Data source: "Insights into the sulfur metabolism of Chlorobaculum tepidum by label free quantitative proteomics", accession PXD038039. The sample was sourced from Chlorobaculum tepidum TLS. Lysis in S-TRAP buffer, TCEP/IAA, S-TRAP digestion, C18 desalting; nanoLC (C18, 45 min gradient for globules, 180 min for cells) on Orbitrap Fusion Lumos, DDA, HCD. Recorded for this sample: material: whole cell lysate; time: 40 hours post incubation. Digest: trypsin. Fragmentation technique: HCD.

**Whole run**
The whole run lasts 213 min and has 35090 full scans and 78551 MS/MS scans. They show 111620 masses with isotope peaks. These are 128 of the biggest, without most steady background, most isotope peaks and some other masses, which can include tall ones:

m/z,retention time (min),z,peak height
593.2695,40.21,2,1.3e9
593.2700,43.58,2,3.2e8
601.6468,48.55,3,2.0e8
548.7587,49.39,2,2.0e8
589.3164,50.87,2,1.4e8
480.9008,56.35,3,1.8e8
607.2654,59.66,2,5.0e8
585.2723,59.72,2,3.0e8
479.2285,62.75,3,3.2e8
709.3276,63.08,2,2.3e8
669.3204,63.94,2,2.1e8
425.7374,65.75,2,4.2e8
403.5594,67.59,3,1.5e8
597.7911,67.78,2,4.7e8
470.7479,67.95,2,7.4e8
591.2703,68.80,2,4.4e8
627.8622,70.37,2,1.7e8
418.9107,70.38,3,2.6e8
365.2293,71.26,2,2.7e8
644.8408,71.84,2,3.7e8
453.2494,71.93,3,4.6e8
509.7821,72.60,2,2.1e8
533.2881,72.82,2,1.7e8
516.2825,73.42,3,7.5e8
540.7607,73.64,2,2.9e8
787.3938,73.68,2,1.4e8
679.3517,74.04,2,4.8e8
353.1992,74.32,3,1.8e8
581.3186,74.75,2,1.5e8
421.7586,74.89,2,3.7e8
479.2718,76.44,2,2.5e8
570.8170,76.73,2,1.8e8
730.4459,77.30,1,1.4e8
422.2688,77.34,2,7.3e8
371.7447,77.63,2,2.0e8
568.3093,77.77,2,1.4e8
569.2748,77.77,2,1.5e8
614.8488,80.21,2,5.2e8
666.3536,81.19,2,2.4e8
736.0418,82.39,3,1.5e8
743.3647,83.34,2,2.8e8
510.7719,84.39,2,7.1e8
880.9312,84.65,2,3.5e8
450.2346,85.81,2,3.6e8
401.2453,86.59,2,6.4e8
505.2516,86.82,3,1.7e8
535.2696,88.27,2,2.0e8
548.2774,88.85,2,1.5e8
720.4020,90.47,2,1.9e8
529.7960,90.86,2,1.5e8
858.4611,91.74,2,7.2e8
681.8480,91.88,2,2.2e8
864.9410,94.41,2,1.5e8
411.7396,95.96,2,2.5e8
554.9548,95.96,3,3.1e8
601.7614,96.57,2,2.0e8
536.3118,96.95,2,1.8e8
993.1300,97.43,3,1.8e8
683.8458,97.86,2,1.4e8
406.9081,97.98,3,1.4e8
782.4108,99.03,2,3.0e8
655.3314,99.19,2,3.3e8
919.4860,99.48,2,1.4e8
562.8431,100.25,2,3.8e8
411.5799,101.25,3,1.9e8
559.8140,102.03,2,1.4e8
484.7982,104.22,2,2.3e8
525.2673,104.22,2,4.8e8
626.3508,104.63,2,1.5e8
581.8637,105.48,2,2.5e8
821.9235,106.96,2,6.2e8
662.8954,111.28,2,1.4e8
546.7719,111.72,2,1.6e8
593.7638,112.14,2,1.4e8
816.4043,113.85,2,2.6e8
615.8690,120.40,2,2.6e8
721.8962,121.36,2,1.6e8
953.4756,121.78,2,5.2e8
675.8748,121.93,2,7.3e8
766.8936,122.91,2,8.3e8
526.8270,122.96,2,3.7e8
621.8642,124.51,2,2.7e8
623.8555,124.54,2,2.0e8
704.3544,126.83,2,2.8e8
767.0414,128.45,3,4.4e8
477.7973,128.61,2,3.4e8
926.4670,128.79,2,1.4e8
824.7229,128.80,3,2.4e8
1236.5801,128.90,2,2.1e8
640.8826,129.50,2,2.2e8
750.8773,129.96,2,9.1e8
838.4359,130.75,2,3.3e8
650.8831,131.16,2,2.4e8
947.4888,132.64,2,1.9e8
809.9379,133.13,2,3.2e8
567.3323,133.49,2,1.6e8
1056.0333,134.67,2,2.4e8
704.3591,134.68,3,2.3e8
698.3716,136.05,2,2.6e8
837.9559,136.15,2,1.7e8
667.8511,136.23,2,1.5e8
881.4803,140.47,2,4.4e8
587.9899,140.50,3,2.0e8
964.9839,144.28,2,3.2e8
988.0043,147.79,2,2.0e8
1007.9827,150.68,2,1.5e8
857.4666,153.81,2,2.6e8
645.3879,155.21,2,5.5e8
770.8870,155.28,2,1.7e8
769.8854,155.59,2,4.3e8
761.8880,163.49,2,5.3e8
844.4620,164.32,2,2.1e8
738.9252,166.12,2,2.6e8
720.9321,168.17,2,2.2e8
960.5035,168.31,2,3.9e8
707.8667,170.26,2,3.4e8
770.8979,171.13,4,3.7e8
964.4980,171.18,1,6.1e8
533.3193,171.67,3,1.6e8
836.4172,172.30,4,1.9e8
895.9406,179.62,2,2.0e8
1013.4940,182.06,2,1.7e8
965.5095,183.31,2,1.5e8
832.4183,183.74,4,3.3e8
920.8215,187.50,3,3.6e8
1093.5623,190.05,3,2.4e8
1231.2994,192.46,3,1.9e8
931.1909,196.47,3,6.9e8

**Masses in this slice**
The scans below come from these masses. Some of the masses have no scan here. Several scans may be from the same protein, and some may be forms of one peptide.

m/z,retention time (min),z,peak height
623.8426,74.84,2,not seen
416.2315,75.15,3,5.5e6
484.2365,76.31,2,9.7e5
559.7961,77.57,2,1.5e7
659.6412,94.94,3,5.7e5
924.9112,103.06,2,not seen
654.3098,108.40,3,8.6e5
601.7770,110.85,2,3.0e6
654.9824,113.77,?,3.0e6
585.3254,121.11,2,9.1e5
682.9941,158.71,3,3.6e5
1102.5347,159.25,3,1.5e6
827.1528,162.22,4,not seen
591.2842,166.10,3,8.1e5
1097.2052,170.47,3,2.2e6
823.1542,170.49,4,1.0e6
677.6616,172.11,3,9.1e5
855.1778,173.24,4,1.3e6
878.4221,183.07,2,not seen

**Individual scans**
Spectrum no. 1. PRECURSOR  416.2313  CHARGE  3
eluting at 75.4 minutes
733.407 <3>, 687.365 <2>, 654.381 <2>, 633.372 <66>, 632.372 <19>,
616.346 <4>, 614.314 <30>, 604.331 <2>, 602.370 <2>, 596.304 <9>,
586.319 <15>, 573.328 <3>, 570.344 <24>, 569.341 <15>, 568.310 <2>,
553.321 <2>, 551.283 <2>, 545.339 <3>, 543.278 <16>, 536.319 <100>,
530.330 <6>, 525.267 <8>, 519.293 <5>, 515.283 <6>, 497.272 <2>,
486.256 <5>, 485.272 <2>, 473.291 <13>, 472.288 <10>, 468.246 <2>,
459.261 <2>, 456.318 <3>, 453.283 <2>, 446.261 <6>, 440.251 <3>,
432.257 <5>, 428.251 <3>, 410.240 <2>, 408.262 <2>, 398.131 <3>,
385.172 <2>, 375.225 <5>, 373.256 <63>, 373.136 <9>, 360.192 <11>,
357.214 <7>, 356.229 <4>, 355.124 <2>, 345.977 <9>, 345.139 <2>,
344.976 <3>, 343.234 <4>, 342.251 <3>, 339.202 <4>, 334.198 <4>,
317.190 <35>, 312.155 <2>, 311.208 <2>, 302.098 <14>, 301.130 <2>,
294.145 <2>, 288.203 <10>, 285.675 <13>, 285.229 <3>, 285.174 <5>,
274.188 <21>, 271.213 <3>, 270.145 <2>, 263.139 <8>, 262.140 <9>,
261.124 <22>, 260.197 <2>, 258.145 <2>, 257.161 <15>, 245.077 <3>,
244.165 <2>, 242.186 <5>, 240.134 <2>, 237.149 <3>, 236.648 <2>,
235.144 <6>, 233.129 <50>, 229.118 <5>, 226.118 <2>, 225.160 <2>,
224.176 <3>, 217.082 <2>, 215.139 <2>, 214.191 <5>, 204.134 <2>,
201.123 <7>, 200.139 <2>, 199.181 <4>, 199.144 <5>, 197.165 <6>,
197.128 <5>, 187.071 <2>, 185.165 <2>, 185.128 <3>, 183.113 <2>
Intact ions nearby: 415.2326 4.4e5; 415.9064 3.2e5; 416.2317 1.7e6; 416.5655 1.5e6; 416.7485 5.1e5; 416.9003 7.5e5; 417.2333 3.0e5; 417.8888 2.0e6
Fragment ions: 274.188 is y2 | 373.256 is y3 | 536.319 is y4 | 633.372 is y5 | 317.190 is y5²⁺ | 242.186 is b2 | 357.214 is b3 | 486.256 is b4 | 543.278 is b5 | 614.314 is b6 | 257.161 is y2-NH3 | 356.229 is y3-NH3 | 519.293 is y4-NH3 | 616.346 is y5-NH3 | 551.283 is y10-NH3²⁺ | 224.176 is b2-H2O | 225.160 is b2-NH3 | 339.202 is b3-H2O | 468.246 is b4-H2O | 525.267 is b5-H2O | 263.139 is b5-H2O²⁺ | 596.304 is b6-H2O | 214.191 is a2 | 515.283 is a5 | 586.319 is a6 | 187.071 is int. EG | 199.144 is int. VV | 201.123 is int. LD-CO | 217.082 is int. DE-CO | 226.118 is int. GAP | 229.118 is int. LD | 233.129 is int. PY-CO | 245.077 is int. DE | 261.124 is int. PY | 302.098 is int. DEG | 360.192 is int. PYV | 373.136 is int. DEGA | 459.261 is int. PYVV
Top hit: KLDEGAPYVVR
Assignment confidence: secure
Runners-up: none
Protein: Glutamate--tRNA ligase (gltX, Q9F724)

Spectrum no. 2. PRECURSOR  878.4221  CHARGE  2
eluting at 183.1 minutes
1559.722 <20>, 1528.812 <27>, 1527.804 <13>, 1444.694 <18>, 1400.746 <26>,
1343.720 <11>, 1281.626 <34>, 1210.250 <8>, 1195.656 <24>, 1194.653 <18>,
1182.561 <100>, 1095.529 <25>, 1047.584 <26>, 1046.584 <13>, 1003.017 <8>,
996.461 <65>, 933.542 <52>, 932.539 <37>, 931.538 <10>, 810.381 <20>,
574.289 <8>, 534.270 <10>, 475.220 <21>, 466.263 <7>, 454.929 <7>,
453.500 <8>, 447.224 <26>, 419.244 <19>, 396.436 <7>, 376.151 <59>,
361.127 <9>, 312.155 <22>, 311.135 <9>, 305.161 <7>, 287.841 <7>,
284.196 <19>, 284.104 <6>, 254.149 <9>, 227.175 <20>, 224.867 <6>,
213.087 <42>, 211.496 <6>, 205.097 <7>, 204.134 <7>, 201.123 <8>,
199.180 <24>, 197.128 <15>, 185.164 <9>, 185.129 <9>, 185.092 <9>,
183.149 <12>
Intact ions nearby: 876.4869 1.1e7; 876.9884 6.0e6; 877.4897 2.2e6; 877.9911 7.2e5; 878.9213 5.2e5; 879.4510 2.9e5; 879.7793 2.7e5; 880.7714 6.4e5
Fragment ions: 419.244 is y3 | 534.270 is y4 | 810.381 is y6 | 996.461 is y7 | 1095.529 is y8 | 1182.561 is y9 | 1281.626 is y10 | 1444.694 is y11 | 1559.722 is y12 | 197.128 is b2 | 312.155 is b3 | 475.220 is b4 | 574.289 is b5 | 447.224 is a4 | 376.151 is int. PDY
Top hit: VPDYVSVWFEDMIR
Assignment confidence: secure
Runners-up: none
Protein: Glutamate--tRNA ligase (gltX, Q9F724)

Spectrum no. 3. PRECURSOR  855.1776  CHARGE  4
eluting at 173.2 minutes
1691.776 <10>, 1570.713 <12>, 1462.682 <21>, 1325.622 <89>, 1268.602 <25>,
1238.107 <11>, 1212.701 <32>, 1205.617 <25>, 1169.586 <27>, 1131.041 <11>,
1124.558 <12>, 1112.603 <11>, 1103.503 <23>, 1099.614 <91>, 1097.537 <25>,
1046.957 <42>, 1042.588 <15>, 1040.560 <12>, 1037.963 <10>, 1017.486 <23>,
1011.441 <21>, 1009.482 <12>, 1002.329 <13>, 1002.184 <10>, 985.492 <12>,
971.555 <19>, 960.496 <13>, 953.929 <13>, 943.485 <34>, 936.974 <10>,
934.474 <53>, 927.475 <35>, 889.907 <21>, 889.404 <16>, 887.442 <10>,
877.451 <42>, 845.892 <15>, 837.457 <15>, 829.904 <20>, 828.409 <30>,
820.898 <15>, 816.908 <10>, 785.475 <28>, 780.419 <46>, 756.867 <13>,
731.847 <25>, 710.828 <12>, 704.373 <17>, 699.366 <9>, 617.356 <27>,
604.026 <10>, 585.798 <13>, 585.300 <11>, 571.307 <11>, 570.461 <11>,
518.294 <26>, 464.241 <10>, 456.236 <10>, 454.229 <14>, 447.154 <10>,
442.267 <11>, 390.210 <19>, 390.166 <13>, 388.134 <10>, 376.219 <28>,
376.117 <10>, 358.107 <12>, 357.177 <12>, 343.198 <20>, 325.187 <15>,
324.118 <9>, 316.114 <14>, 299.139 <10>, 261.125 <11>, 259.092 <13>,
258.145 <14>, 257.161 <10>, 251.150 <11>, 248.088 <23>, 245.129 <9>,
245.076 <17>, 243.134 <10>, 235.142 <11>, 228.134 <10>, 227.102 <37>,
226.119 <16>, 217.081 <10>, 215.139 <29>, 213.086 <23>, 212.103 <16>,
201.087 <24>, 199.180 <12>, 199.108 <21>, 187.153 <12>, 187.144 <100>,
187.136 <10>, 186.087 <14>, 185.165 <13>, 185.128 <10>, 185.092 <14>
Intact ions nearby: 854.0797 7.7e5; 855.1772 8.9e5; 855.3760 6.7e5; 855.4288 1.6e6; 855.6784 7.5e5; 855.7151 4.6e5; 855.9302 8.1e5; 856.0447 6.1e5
Fragment ions: 390.210 is y3 | 877.451 is y7 | 934.474 is y8 | 1097.537 is y9 | 1268.602 is y11 | 1325.622 is y12 | 1462.682 is y13 | 731.847 is y13²⁺ | 845.892 is y15²⁺ | 889.404 is y16²⁺ | 953.929 is y17²⁺ | 1011.441 is y18²⁺ | 1046.957 is y19²⁺ | 1103.503 is y20²⁺ | 785.475 is b7 | 971.555 is b8 | 1042.588 is b9 | 1099.614 is b10 | 1212.701 is b11 | 1037.963 is y19-H2O²⁺ | 316.114 is int. ADE | 889.907 is y16²⁺ 13C
Top hit: KLISTLEWAGIIADESPMHGGNYGPYVQSQR
Assignment confidence: secure
Runners-up: none
Protein: Glutamate--tRNA ligase (gltX, Q9F724)

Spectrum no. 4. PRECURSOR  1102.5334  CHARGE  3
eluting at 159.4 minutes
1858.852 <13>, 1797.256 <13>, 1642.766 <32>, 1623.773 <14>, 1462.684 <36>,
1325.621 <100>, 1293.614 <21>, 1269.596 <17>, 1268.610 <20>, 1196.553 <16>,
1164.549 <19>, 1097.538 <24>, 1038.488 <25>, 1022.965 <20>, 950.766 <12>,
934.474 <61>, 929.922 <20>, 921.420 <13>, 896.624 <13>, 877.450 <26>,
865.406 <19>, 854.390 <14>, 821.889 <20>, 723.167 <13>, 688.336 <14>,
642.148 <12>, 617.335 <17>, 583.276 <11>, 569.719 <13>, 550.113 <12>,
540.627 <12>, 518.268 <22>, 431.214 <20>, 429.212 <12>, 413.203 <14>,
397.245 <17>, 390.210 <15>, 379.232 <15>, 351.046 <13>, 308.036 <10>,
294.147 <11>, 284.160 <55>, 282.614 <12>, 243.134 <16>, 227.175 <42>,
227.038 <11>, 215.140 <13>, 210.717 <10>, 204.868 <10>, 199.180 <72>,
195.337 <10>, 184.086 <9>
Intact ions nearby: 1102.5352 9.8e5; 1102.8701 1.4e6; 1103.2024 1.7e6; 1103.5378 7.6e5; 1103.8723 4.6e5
Against scan 3, the neutral mass is about 112.10 Da lighter. The peaks in common include that scan's y3, y7, y8, y9, y11, y12 and y13.
Fragment ions: 390.210 is y3 | 518.268 is y4 | 617.335 is y5 | 877.450 is y7 | 934.474 is y8 | 1097.538 is y9 | 1268.610 is y11 | 1325.621 is y12 | 1462.684 is y13 | 1196.553 is y22²⁺ | 227.175 is b2 | 1642.766 is y15-CH4SO | 1858.852 is y17-CH4SO | 1164.549 is y22-CH4SO²⁺ | 397.245 is b4-H2O | 199.180 is a2 | 215.140 is int. TL | 243.134 is int. LE | 429.212 is int. LEW | 431.214 is int. STLE
Top hit: LISTLEWAGIIADESPM(+15.99)HGGNYGPYVQSQR
Assignment confidence: probable
Runners-up: none
Protein: Glutamate--tRNA ligase (gltX, Q9F724)

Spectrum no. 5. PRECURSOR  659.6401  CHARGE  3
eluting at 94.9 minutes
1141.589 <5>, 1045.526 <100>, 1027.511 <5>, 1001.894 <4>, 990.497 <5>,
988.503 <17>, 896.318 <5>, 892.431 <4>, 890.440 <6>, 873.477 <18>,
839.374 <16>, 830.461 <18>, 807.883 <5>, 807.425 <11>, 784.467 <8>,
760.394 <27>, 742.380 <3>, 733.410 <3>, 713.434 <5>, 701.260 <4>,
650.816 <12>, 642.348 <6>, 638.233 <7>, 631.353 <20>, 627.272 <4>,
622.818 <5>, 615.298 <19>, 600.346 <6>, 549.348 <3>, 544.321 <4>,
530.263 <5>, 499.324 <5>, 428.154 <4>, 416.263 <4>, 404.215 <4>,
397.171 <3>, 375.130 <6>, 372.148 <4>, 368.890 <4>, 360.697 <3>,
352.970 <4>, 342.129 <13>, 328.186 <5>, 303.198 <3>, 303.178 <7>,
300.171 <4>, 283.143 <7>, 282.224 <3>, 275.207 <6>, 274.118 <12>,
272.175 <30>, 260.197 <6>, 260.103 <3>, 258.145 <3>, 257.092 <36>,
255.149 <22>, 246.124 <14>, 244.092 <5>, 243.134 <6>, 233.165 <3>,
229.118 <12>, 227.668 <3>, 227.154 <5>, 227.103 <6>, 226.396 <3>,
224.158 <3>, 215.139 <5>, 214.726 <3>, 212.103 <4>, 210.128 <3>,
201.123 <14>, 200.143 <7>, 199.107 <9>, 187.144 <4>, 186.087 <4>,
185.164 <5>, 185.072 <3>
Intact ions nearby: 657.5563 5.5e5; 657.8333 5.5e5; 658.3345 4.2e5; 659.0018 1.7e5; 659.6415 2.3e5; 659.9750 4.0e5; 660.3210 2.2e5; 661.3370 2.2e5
Fragment ions: 275.207 is y2 | 733.410 is y6 | 830.461 is y7 | 839.374 is y15²⁺ | 300.171 is b2 | 499.324 is y4-H2O | 272.175 is a2
Top hit: WLPEDM(+15.99)GGNMPESEIKK
Assignment confidence: uncertain
Runners-up: WLPEDMGGNM(+15.99)PESEIKK, uncertain
Protein: Glutamate--tRNA ligase (gltX, Q9F724)

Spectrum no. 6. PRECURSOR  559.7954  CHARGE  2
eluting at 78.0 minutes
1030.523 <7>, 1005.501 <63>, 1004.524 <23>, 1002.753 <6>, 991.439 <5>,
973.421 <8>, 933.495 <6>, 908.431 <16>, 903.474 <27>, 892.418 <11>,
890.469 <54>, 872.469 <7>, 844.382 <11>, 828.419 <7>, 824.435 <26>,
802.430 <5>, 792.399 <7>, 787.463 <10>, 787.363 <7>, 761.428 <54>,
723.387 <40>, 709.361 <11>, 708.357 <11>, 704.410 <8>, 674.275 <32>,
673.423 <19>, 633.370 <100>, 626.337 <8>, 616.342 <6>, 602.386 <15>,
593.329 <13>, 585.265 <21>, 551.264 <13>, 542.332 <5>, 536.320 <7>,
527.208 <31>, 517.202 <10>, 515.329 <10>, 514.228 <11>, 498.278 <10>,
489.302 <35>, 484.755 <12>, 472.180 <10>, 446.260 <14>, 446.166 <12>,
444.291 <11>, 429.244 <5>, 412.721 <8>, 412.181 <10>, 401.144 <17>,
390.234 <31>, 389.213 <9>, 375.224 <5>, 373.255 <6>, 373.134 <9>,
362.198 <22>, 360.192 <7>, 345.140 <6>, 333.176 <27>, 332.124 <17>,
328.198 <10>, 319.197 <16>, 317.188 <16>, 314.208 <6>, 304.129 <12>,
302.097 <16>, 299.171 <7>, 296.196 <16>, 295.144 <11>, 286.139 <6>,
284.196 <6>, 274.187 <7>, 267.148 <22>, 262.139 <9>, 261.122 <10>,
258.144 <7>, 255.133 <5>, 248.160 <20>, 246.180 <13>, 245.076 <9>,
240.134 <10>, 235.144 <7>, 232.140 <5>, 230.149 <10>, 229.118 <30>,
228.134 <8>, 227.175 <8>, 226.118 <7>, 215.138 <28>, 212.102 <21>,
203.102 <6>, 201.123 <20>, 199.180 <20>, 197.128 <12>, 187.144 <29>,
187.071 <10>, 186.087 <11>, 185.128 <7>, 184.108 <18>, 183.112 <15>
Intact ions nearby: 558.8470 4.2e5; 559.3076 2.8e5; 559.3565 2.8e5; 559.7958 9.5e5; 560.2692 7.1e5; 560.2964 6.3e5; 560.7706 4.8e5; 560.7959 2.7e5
Relative to scan 1, the neutral mass is about 128.10 Da lighter. The peaks in common include scan 1's y2, y3, y4, y5 and y5²⁺. Shifted by that mass: that scan's b3 to 229.118 (b2 here).
Fragment ions: 274.187 is y2 | 373.255 is y3 | 536.320 is y4 | 633.370 is y5 | 317.188 is y5²⁺ | 704.410 is y6 | 761.428 is y7 | 890.469 is y8 | 1005.501 is y9 | 229.118 is b2 | 616.342 is y5-NH3 | 872.469 is y8-H2O | 201.123 is a2 | 226.118 is int. GAP | 302.097 is int. DEG | 360.192 is int. PYV | 373.134 is int. DEGA
Top hit: LDEGAPYVVR
Assignment confidence: secure
Runners-up: none
Protein: Glutamate--tRNA ligase (gltX, Q9F724)
Probably co-isolated: ITTENLALDK, 2+, precursor 559.31. Ions: 215.138 is b2 | 262.139 is y2 | 375.224 is y3 | 446.260 is y4 | 802.430 is y7 | 903.474 is y8 | 1004.524 is y9

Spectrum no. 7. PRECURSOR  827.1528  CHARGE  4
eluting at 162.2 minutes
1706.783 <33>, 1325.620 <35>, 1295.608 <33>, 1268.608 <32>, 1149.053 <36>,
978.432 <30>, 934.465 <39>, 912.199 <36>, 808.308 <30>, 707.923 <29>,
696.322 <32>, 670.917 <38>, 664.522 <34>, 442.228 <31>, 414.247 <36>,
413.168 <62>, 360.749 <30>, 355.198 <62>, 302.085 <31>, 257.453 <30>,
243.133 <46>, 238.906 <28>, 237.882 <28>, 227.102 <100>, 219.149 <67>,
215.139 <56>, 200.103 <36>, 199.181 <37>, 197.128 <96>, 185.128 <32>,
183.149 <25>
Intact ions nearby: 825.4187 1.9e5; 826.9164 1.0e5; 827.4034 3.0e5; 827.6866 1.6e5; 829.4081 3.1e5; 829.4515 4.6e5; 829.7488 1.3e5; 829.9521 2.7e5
The same neutral mass as scan 4, in a different charge state, but 3 min later. The peaks in common include scan 4's y8, y11 and y12.
Fragment ions: 934.465 is y8 | 1268.608 is y11 | 1325.620 is y12 | 1706.783 is y15 | 199.181 is a2
Top hit: LISTLEWAGIIADESPM(+15.99)HGGNYGPYVQSQR
Assignment confidence: uncertain
Runners-up: none
Protein: Glutamate--tRNA ligase (gltX, Q9F724), if the peptide is right

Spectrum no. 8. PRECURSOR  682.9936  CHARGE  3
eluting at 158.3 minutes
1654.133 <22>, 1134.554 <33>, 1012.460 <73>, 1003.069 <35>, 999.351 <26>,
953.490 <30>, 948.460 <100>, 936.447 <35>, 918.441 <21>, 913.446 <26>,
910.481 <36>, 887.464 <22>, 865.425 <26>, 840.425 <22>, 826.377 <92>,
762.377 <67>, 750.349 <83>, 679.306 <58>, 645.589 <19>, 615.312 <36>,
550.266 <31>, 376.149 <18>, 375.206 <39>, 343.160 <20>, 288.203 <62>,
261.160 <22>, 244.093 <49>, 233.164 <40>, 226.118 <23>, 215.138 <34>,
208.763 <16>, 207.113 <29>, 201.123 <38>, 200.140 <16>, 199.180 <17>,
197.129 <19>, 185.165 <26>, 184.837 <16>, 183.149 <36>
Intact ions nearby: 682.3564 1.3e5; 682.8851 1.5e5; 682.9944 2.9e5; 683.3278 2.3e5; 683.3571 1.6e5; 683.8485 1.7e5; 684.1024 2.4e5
Fragment ions: 288.203 is y2 | 550.266 is y4 | 679.306 is y5 | 826.377 is y6 | 1012.460 is y7 | 375.206 is b3 | 750.349 is b6 | 936.447 is b8 | 615.312 is y5-CH4SO | 762.377 is y6-CH4SO | 948.460 is y7-CH4SO | 1134.554 is y9-CH4SO | 918.441 is b8-H2O | 376.149 is int. PDY
Top hit: M(+15.99)KVPDYVSVWFEDM(+15.99)IR
Assignment confidence: secure
Runners-up: none
Protein: Glutamate--tRNA ligase (gltX, Q9F724)

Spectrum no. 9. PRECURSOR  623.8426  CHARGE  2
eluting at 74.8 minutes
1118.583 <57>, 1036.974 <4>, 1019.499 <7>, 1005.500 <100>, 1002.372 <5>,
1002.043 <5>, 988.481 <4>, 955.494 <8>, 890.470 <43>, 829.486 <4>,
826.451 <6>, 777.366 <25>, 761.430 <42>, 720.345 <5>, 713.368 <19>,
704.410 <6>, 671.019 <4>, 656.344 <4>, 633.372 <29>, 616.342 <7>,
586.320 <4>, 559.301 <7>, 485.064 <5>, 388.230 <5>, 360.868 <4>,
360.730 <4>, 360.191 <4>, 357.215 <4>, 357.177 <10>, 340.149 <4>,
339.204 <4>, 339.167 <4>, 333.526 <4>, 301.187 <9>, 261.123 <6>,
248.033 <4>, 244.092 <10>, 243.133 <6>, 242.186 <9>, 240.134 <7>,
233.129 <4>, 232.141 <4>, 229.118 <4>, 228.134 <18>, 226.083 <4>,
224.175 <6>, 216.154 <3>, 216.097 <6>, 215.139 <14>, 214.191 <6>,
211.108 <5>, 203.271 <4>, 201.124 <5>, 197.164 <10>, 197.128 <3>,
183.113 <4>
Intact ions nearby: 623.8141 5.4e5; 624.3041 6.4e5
The same neutral mass as scan 1, at another charge. The peaks in common include that scan's b2, b3 and y5.
Fragment ions: 633.372 is y5 | 704.410 is y6 | 761.430 is y7 | 890.470 is y8 | 1005.500 is y9 | 1118.583 is y10 | 242.186 is b2 | 357.215 is b3 | 616.342 is y5-NH3 | 988.481 is y9-NH3 | 224.175 is b2-H2O | 339.204 is b3-H2O | 955.494 is b9-H2O | 214.191 is a2 | 201.124 is int. LD-CO | 229.118 is int. LD | 233.129 is int. PY-CO | 261.123 is int. PY | 360.191 is int. PYV
Top hit: KLDEGAPYVVR
Assignment confidence: secure
Runners-up: none
Protein: Glutamate--tRNA ligase (gltX, Q9F724)

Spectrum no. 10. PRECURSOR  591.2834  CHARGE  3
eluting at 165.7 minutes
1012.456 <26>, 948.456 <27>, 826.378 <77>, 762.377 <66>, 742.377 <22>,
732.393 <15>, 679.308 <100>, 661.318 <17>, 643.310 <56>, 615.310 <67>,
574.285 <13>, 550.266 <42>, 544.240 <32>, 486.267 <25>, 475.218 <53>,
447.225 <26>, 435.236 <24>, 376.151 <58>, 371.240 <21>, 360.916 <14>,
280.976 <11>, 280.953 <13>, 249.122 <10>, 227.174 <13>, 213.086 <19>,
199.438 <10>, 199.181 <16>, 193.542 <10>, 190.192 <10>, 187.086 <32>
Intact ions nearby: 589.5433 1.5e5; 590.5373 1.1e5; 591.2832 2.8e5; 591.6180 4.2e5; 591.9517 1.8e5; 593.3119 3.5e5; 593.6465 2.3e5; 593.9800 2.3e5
Compared with scan 2, this peptide measures about 16.00 Da heavier. The peaks in common include that scan's b4 and b5. Moved by the same mass: that scan's y3 to 435.236, y4 to 550.266, y6 to 826.378, y7 to 1012.456.
Fragment ions: 435.236 is y3 | 550.266 is y4 | 679.308 is y5 | 826.378 is y6 | 1012.456 is y7 | 475.218 is b4 | 574.285 is b5 | 661.318 is b6 | 371.240 is y3-CH4SO | 486.267 is y4-CH4SO | 615.310 is y5-CH4SO | 762.377 is y6-CH4SO | 948.456 is y7-CH4SO | 643.310 is b6-H2O | 742.377 is b7-H2O | 447.225 is a4 | 213.086 is int. PD | 376.151 is int. PDY
Top hit: VPDYVSVWFEDM(+15.99)IR
Assignment confidence: secure
Runners-up: none
Protein: Glutamate--tRNA ligase (gltX, Q9F724)

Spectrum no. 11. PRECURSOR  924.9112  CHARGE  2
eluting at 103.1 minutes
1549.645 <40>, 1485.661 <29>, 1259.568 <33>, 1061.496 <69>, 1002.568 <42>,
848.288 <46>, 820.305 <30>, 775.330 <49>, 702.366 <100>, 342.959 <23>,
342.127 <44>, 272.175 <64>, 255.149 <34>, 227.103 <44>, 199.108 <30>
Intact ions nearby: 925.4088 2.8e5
Fragment ions: 702.366 is y6 | 1061.496 is y10 | 1549.645 is y14 | 775.330 is y14²⁺ | 1485.661 is y14-CH4SO | 272.175 is a2 | 199.108 is int. PE-CO | 227.103 is int. PE | 342.127 is int. PED
Top hit: WLPEDM(+15.99)GGNMPESEIK
Assignment confidence: uncertain
Runners-up: none
Protein: Glutamate--tRNA ligase (gltX, Q9F724), if the peptide is right

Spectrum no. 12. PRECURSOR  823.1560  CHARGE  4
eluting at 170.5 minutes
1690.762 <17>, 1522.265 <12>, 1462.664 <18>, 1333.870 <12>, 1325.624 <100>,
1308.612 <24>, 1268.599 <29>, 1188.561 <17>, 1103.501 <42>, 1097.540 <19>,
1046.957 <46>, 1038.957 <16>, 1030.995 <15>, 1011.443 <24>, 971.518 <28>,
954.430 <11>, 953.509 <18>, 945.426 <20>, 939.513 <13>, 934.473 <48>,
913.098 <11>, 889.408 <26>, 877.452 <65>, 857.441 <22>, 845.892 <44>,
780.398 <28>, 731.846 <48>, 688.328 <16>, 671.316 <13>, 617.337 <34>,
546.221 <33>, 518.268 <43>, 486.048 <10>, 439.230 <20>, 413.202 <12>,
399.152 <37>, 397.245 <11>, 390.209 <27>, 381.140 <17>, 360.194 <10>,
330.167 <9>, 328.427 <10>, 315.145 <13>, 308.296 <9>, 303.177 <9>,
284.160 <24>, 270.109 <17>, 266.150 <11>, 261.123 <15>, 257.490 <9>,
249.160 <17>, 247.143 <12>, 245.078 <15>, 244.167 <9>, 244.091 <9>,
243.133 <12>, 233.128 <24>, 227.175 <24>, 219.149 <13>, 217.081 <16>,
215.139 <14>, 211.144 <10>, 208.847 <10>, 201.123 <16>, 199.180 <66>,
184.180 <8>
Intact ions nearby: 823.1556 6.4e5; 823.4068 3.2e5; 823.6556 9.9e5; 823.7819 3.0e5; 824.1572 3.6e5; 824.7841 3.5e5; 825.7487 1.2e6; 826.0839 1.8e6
Compared with scan 4, this peptide measures about 15.98 Da lighter. Recurring here: scan 4's y3, y4, y5, y7, y8, y9, y11 and y12. Moved by the same mass, divided by the ion's charge: scan 4's y22²⁺ to 1188.561.
Fragment ions: 303.177 is y2 | 390.209 is y3 | 518.268 is y4 | 617.337 is y5 | 780.398 is y6 | 877.452 is y7 | 439.230 is y7²⁺ | 934.473 is y8 | 1097.540 is y9 | 1268.599 is y11 | 1325.624 is y12 | 731.846 is y13²⁺ | 1690.762 is y15 | 845.892 is y15²⁺ | 889.408 is y16²⁺ | 1011.443 is y18²⁺ | 1046.957 is y19²⁺ | 1103.501 is y20²⁺ | 1188.561 is y22²⁺ | 227.175 is b2 | 971.518 is b9 | 397.245 is b4-H2O | 953.509 is b9-H2O | 199.180 is a2 | 201.123 is int. IS | 215.139 is int. TL | 217.081 is int. ES | 233.128 is int. PY-CO | 243.133 is int. LE | 245.078 is int. DE | 261.123 is int. PY | 315.145 is int. WAG | 360.194 is int. PYV
Top hit: LISTLEWAGIIADESPMHGGNYGPYVQSQR
Assignment confidence: secure
Runners-up: none
Protein: Glutamate--tRNA ligase (gltX, Q9F724)

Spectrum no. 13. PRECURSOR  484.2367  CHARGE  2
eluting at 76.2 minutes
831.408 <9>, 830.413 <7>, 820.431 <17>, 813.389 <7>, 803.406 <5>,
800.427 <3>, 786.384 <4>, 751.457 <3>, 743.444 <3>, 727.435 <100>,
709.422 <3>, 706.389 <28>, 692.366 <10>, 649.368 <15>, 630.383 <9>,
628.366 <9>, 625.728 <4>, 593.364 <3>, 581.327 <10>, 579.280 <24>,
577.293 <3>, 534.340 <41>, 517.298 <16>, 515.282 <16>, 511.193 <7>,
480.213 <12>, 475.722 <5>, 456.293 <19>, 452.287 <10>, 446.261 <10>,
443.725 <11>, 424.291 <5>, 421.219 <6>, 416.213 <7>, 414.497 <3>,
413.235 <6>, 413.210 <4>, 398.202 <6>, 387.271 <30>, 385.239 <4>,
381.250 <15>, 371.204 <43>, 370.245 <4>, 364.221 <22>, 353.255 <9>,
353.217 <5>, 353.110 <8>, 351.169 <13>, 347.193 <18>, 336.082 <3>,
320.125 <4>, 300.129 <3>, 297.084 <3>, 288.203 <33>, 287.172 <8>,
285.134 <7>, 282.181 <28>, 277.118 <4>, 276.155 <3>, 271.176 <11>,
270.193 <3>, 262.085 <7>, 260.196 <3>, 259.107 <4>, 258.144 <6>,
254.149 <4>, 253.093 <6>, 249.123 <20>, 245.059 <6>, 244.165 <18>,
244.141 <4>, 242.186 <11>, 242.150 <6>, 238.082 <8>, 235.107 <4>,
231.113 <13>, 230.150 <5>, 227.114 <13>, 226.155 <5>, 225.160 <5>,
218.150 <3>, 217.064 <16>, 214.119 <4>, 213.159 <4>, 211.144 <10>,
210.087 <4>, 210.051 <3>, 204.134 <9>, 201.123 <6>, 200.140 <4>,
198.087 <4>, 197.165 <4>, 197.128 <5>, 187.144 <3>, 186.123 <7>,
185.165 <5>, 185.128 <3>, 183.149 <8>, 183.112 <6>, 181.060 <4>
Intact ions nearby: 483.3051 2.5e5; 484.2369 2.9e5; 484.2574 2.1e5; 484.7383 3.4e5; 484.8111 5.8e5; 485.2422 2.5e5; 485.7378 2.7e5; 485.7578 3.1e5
Fragment ions: 288.203 is y2 | 387.271 is y3 | 534.340 is y4 | 649.368 is y5 | 706.389 is y6 | 820.431 is y7 | 262.085 is b2 | 270.193 is y2-H2O | 271.176 is y2-NH3 | 370.245 is y3-NH3 | 803.406 is y7-NH3 | 198.087 is b2-CH4SO | 245.059 is b2-NH3 | 475.722 is p-NH3²⁺ | 320.125 is int. GDF
Top hit: M(+15.99)NGDFVIR
Assignment confidence: secure
Runners-up: none
Protein: Glutamate--tRNA ligase (gltX, Q9F724)

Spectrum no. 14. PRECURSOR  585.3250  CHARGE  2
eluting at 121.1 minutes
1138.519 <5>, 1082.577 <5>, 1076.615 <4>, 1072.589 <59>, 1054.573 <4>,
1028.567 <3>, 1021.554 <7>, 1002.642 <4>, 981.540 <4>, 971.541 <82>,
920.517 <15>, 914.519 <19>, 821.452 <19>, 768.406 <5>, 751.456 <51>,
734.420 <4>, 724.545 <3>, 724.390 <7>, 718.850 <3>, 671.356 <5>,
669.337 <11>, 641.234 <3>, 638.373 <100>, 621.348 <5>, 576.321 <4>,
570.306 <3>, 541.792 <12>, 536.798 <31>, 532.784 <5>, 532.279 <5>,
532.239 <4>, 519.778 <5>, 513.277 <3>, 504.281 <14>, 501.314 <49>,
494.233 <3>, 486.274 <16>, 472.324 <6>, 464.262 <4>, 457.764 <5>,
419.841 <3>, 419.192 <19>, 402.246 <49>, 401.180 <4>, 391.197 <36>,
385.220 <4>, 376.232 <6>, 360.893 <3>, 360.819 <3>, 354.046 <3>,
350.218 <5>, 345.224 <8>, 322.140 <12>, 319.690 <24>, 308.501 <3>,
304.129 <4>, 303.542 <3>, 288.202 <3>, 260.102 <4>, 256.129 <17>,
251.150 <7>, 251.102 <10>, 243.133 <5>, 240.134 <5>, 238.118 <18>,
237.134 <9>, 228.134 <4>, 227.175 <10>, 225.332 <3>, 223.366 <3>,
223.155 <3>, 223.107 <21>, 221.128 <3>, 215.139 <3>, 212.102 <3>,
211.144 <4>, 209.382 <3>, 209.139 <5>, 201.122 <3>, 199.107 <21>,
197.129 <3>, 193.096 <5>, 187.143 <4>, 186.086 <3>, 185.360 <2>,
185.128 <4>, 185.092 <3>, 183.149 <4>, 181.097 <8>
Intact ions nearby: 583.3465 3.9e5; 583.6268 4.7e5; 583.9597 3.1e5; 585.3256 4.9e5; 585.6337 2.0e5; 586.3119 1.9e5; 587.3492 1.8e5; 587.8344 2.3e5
Fragment ions: 288.202 is y2 | 345.224 is y3 | 402.246 is y4 | 501.314 is y5 | 638.373 is y6 | 319.690 is y6²⁺ | 751.456 is y7 | 376.232 is y7²⁺ | 914.519 is y8 | 457.764 is y8²⁺ | 971.541 is y9 | 486.274 is y9²⁺ | 1072.589 is y10 | 536.798 is y10²⁺ | 199.107 is b2 | 256.129 is b3 | 419.192 is b4 | 532.279 is b5 | 669.337 is b6 | 768.406 is b7 | 385.220 is y4-NH3 | 621.348 is y6-NH3 | 1054.573 is y10-H2O | 181.097 is b2-H2O | 238.118 is b3-H2O | 401.180 is b4-H2O | 228.134 is a3 | 391.197 is a4 | 504.281 is a5 | 576.321 is p-H2O²⁺ | 209.139 is int. HV-CO | 223.155 is int. LH-CO | 237.134 is int. HV | 251.150 is int. LH | 304.129 is int. TGY-H2O | 322.140 is int. TGY | 350.218 is int. LHV
Top hit: PTGYLHVGGLR
Assignment confidence: secure
Runners-up: none
Protein: Glutamate--tRNA ligase (gltX, Q9F724)

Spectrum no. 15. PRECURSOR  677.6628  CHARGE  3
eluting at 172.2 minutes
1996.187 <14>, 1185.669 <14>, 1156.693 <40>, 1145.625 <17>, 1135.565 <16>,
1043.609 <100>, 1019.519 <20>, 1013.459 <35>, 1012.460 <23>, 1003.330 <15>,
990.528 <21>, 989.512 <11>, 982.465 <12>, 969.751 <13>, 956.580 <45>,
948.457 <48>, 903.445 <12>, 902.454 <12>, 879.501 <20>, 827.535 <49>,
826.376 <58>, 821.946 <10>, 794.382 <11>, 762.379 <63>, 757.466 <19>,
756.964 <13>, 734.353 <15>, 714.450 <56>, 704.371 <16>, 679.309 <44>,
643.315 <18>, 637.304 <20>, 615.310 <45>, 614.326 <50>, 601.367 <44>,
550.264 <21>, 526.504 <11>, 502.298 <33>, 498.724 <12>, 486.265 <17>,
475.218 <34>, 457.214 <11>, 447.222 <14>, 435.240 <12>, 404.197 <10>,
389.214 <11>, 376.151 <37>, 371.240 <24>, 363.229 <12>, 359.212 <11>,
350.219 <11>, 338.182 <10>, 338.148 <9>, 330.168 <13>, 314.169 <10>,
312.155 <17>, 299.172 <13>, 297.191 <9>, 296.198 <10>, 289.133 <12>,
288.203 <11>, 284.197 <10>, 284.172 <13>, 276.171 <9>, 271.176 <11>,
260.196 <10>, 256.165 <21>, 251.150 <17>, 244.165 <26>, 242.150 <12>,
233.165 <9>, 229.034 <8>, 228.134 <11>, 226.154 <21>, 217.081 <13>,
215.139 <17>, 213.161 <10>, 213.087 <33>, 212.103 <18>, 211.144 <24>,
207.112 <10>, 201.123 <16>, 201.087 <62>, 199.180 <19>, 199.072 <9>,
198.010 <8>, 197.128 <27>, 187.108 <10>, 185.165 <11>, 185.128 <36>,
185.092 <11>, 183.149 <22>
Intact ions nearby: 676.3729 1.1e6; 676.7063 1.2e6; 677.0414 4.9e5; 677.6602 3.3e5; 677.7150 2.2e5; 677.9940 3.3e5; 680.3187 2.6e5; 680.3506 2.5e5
Relative to scan 8, the neutral mass is about 15.99 Da lighter. The peaks in common include that scan's y2, y4, y5, y6 and y7. Shifted by that mass: that scan's b3 to 359.212, b6 to 734.353.
Fragment ions: 288.203 is y2 | 435.240 is y3 | 550.264 is y4 | 679.309 is y5 | 826.376 is y6 | 1012.460 is y7 | 359.212 is b3 | 734.353 is b6 | 1019.519 is b9 | 271.176 is y2-NH3 | 371.240 is y3-CH4SO | 486.265 is y4-CH4SO | 615.310 is y5-CH4SO | 762.379 is y6-CH4SO | 948.457 is y7-CH4SO | 902.454 is b8-H2O
Top hit: MKVPDYVSVWFEDM(+15.99)IR
Assignment confidence: probable
Runners-up: none
Protein: Glutamate--tRNA ligase (gltX, Q9F724)

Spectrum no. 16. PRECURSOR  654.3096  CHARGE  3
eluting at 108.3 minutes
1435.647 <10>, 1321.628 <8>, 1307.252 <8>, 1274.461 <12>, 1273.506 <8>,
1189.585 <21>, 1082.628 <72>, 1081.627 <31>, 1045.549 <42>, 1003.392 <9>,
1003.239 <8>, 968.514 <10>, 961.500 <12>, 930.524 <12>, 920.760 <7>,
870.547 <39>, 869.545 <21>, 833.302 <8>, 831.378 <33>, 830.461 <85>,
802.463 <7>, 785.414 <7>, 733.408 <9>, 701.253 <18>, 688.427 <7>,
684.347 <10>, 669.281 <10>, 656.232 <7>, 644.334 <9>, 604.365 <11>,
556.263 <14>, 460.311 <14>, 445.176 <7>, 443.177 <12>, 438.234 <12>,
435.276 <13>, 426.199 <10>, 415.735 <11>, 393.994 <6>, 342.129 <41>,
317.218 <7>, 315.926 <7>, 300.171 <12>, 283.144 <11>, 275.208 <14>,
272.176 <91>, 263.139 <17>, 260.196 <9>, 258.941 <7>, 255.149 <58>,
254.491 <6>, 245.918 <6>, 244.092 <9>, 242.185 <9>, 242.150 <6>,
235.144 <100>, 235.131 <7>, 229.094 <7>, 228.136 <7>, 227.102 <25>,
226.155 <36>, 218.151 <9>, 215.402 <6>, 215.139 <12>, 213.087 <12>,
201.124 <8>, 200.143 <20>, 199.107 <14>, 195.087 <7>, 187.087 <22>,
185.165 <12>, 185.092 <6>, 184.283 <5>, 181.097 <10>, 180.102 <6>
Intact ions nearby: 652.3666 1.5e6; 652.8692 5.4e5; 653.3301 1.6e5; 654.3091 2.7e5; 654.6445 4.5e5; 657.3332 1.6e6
Fragment ions: 275.208 is y2 | 604.365 is y5 | 733.408 is y6 | 830.461 is y7 | 415.735 is y7²⁺ | 961.500 is y8 | 1189.585 is y11 | 1435.647 is y13 | 831.378 is y15²⁺ | 300.171 is b2 | 272.176 is a2 | 229.094 is int. GGN | 342.129 is int. PED | 443.177 is int. PESE | 445.176 is int. MPES | 556.263 is int. PESEI
Top hit: WLPEDMGGNMPESEIKK
Assignment confidence: secure
Runners-up: none
Protein: Glutamate--tRNA ligase (gltX, Q9F724)

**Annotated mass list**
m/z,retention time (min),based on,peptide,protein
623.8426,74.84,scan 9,KLDEGAPYVVR,gltX
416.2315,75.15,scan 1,KLDEGAPYVVR,gltX
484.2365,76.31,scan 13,M(+15.99)NGDFVIR,gltX
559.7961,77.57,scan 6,LDEGAPYVVR,gltX
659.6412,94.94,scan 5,WLPEDM(+15.99)GGNMPESEIKK (site uncertain),gltX
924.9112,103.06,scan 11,WLPEDM(+15.99)GGNMPESEIK (uncertain),"gltX, if the peptide is right"
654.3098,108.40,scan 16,WLPEDMGGNMPESEIKK,gltX
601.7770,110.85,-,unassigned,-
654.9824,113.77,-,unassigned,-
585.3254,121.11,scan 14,PTGYLHVGGLR,gltX
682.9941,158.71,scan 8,M(+15.99)KVPDYVSVWFEDM(+15.99)IR,gltX
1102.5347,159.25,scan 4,LISTLEWAGIIADESPM(+15.99)HGGNYGPYVQSQR,gltX
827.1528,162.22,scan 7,LISTLEWAGIIADESPM(+15.99)HGGNYGPYVQSQR (uncertain),"gltX, if the peptide is right"
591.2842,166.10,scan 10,VPDYVSVWFEDM(+15.99)IR,gltX
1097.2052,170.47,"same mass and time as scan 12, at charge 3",LISTLEWAGIIADESPMHGGNYGPYVQSQR,gltX
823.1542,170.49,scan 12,LISTLEWAGIIADESPMHGGNYGPYVQSQR,gltX
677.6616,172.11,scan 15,MKVPDYVSVWFEDM(+15.99)IR,gltX
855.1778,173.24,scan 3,KLISTLEWAGIIADESPMHGGNYGPYVQSQR,gltX
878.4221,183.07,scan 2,VPDYVSVWFEDMIR,gltX

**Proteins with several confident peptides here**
- Scans 1, 2, 3, 4, 5, 6, 8, 9, 10, 12, 13, 14, 15 and 16: 9 peptides of Glutamate--tRNA ligase (gltX, Q9F724). These scans cover residues 14-24, 36-43, 59-89 and 136-179 of its 503 residues. Scans 7 and 11 may belong here too.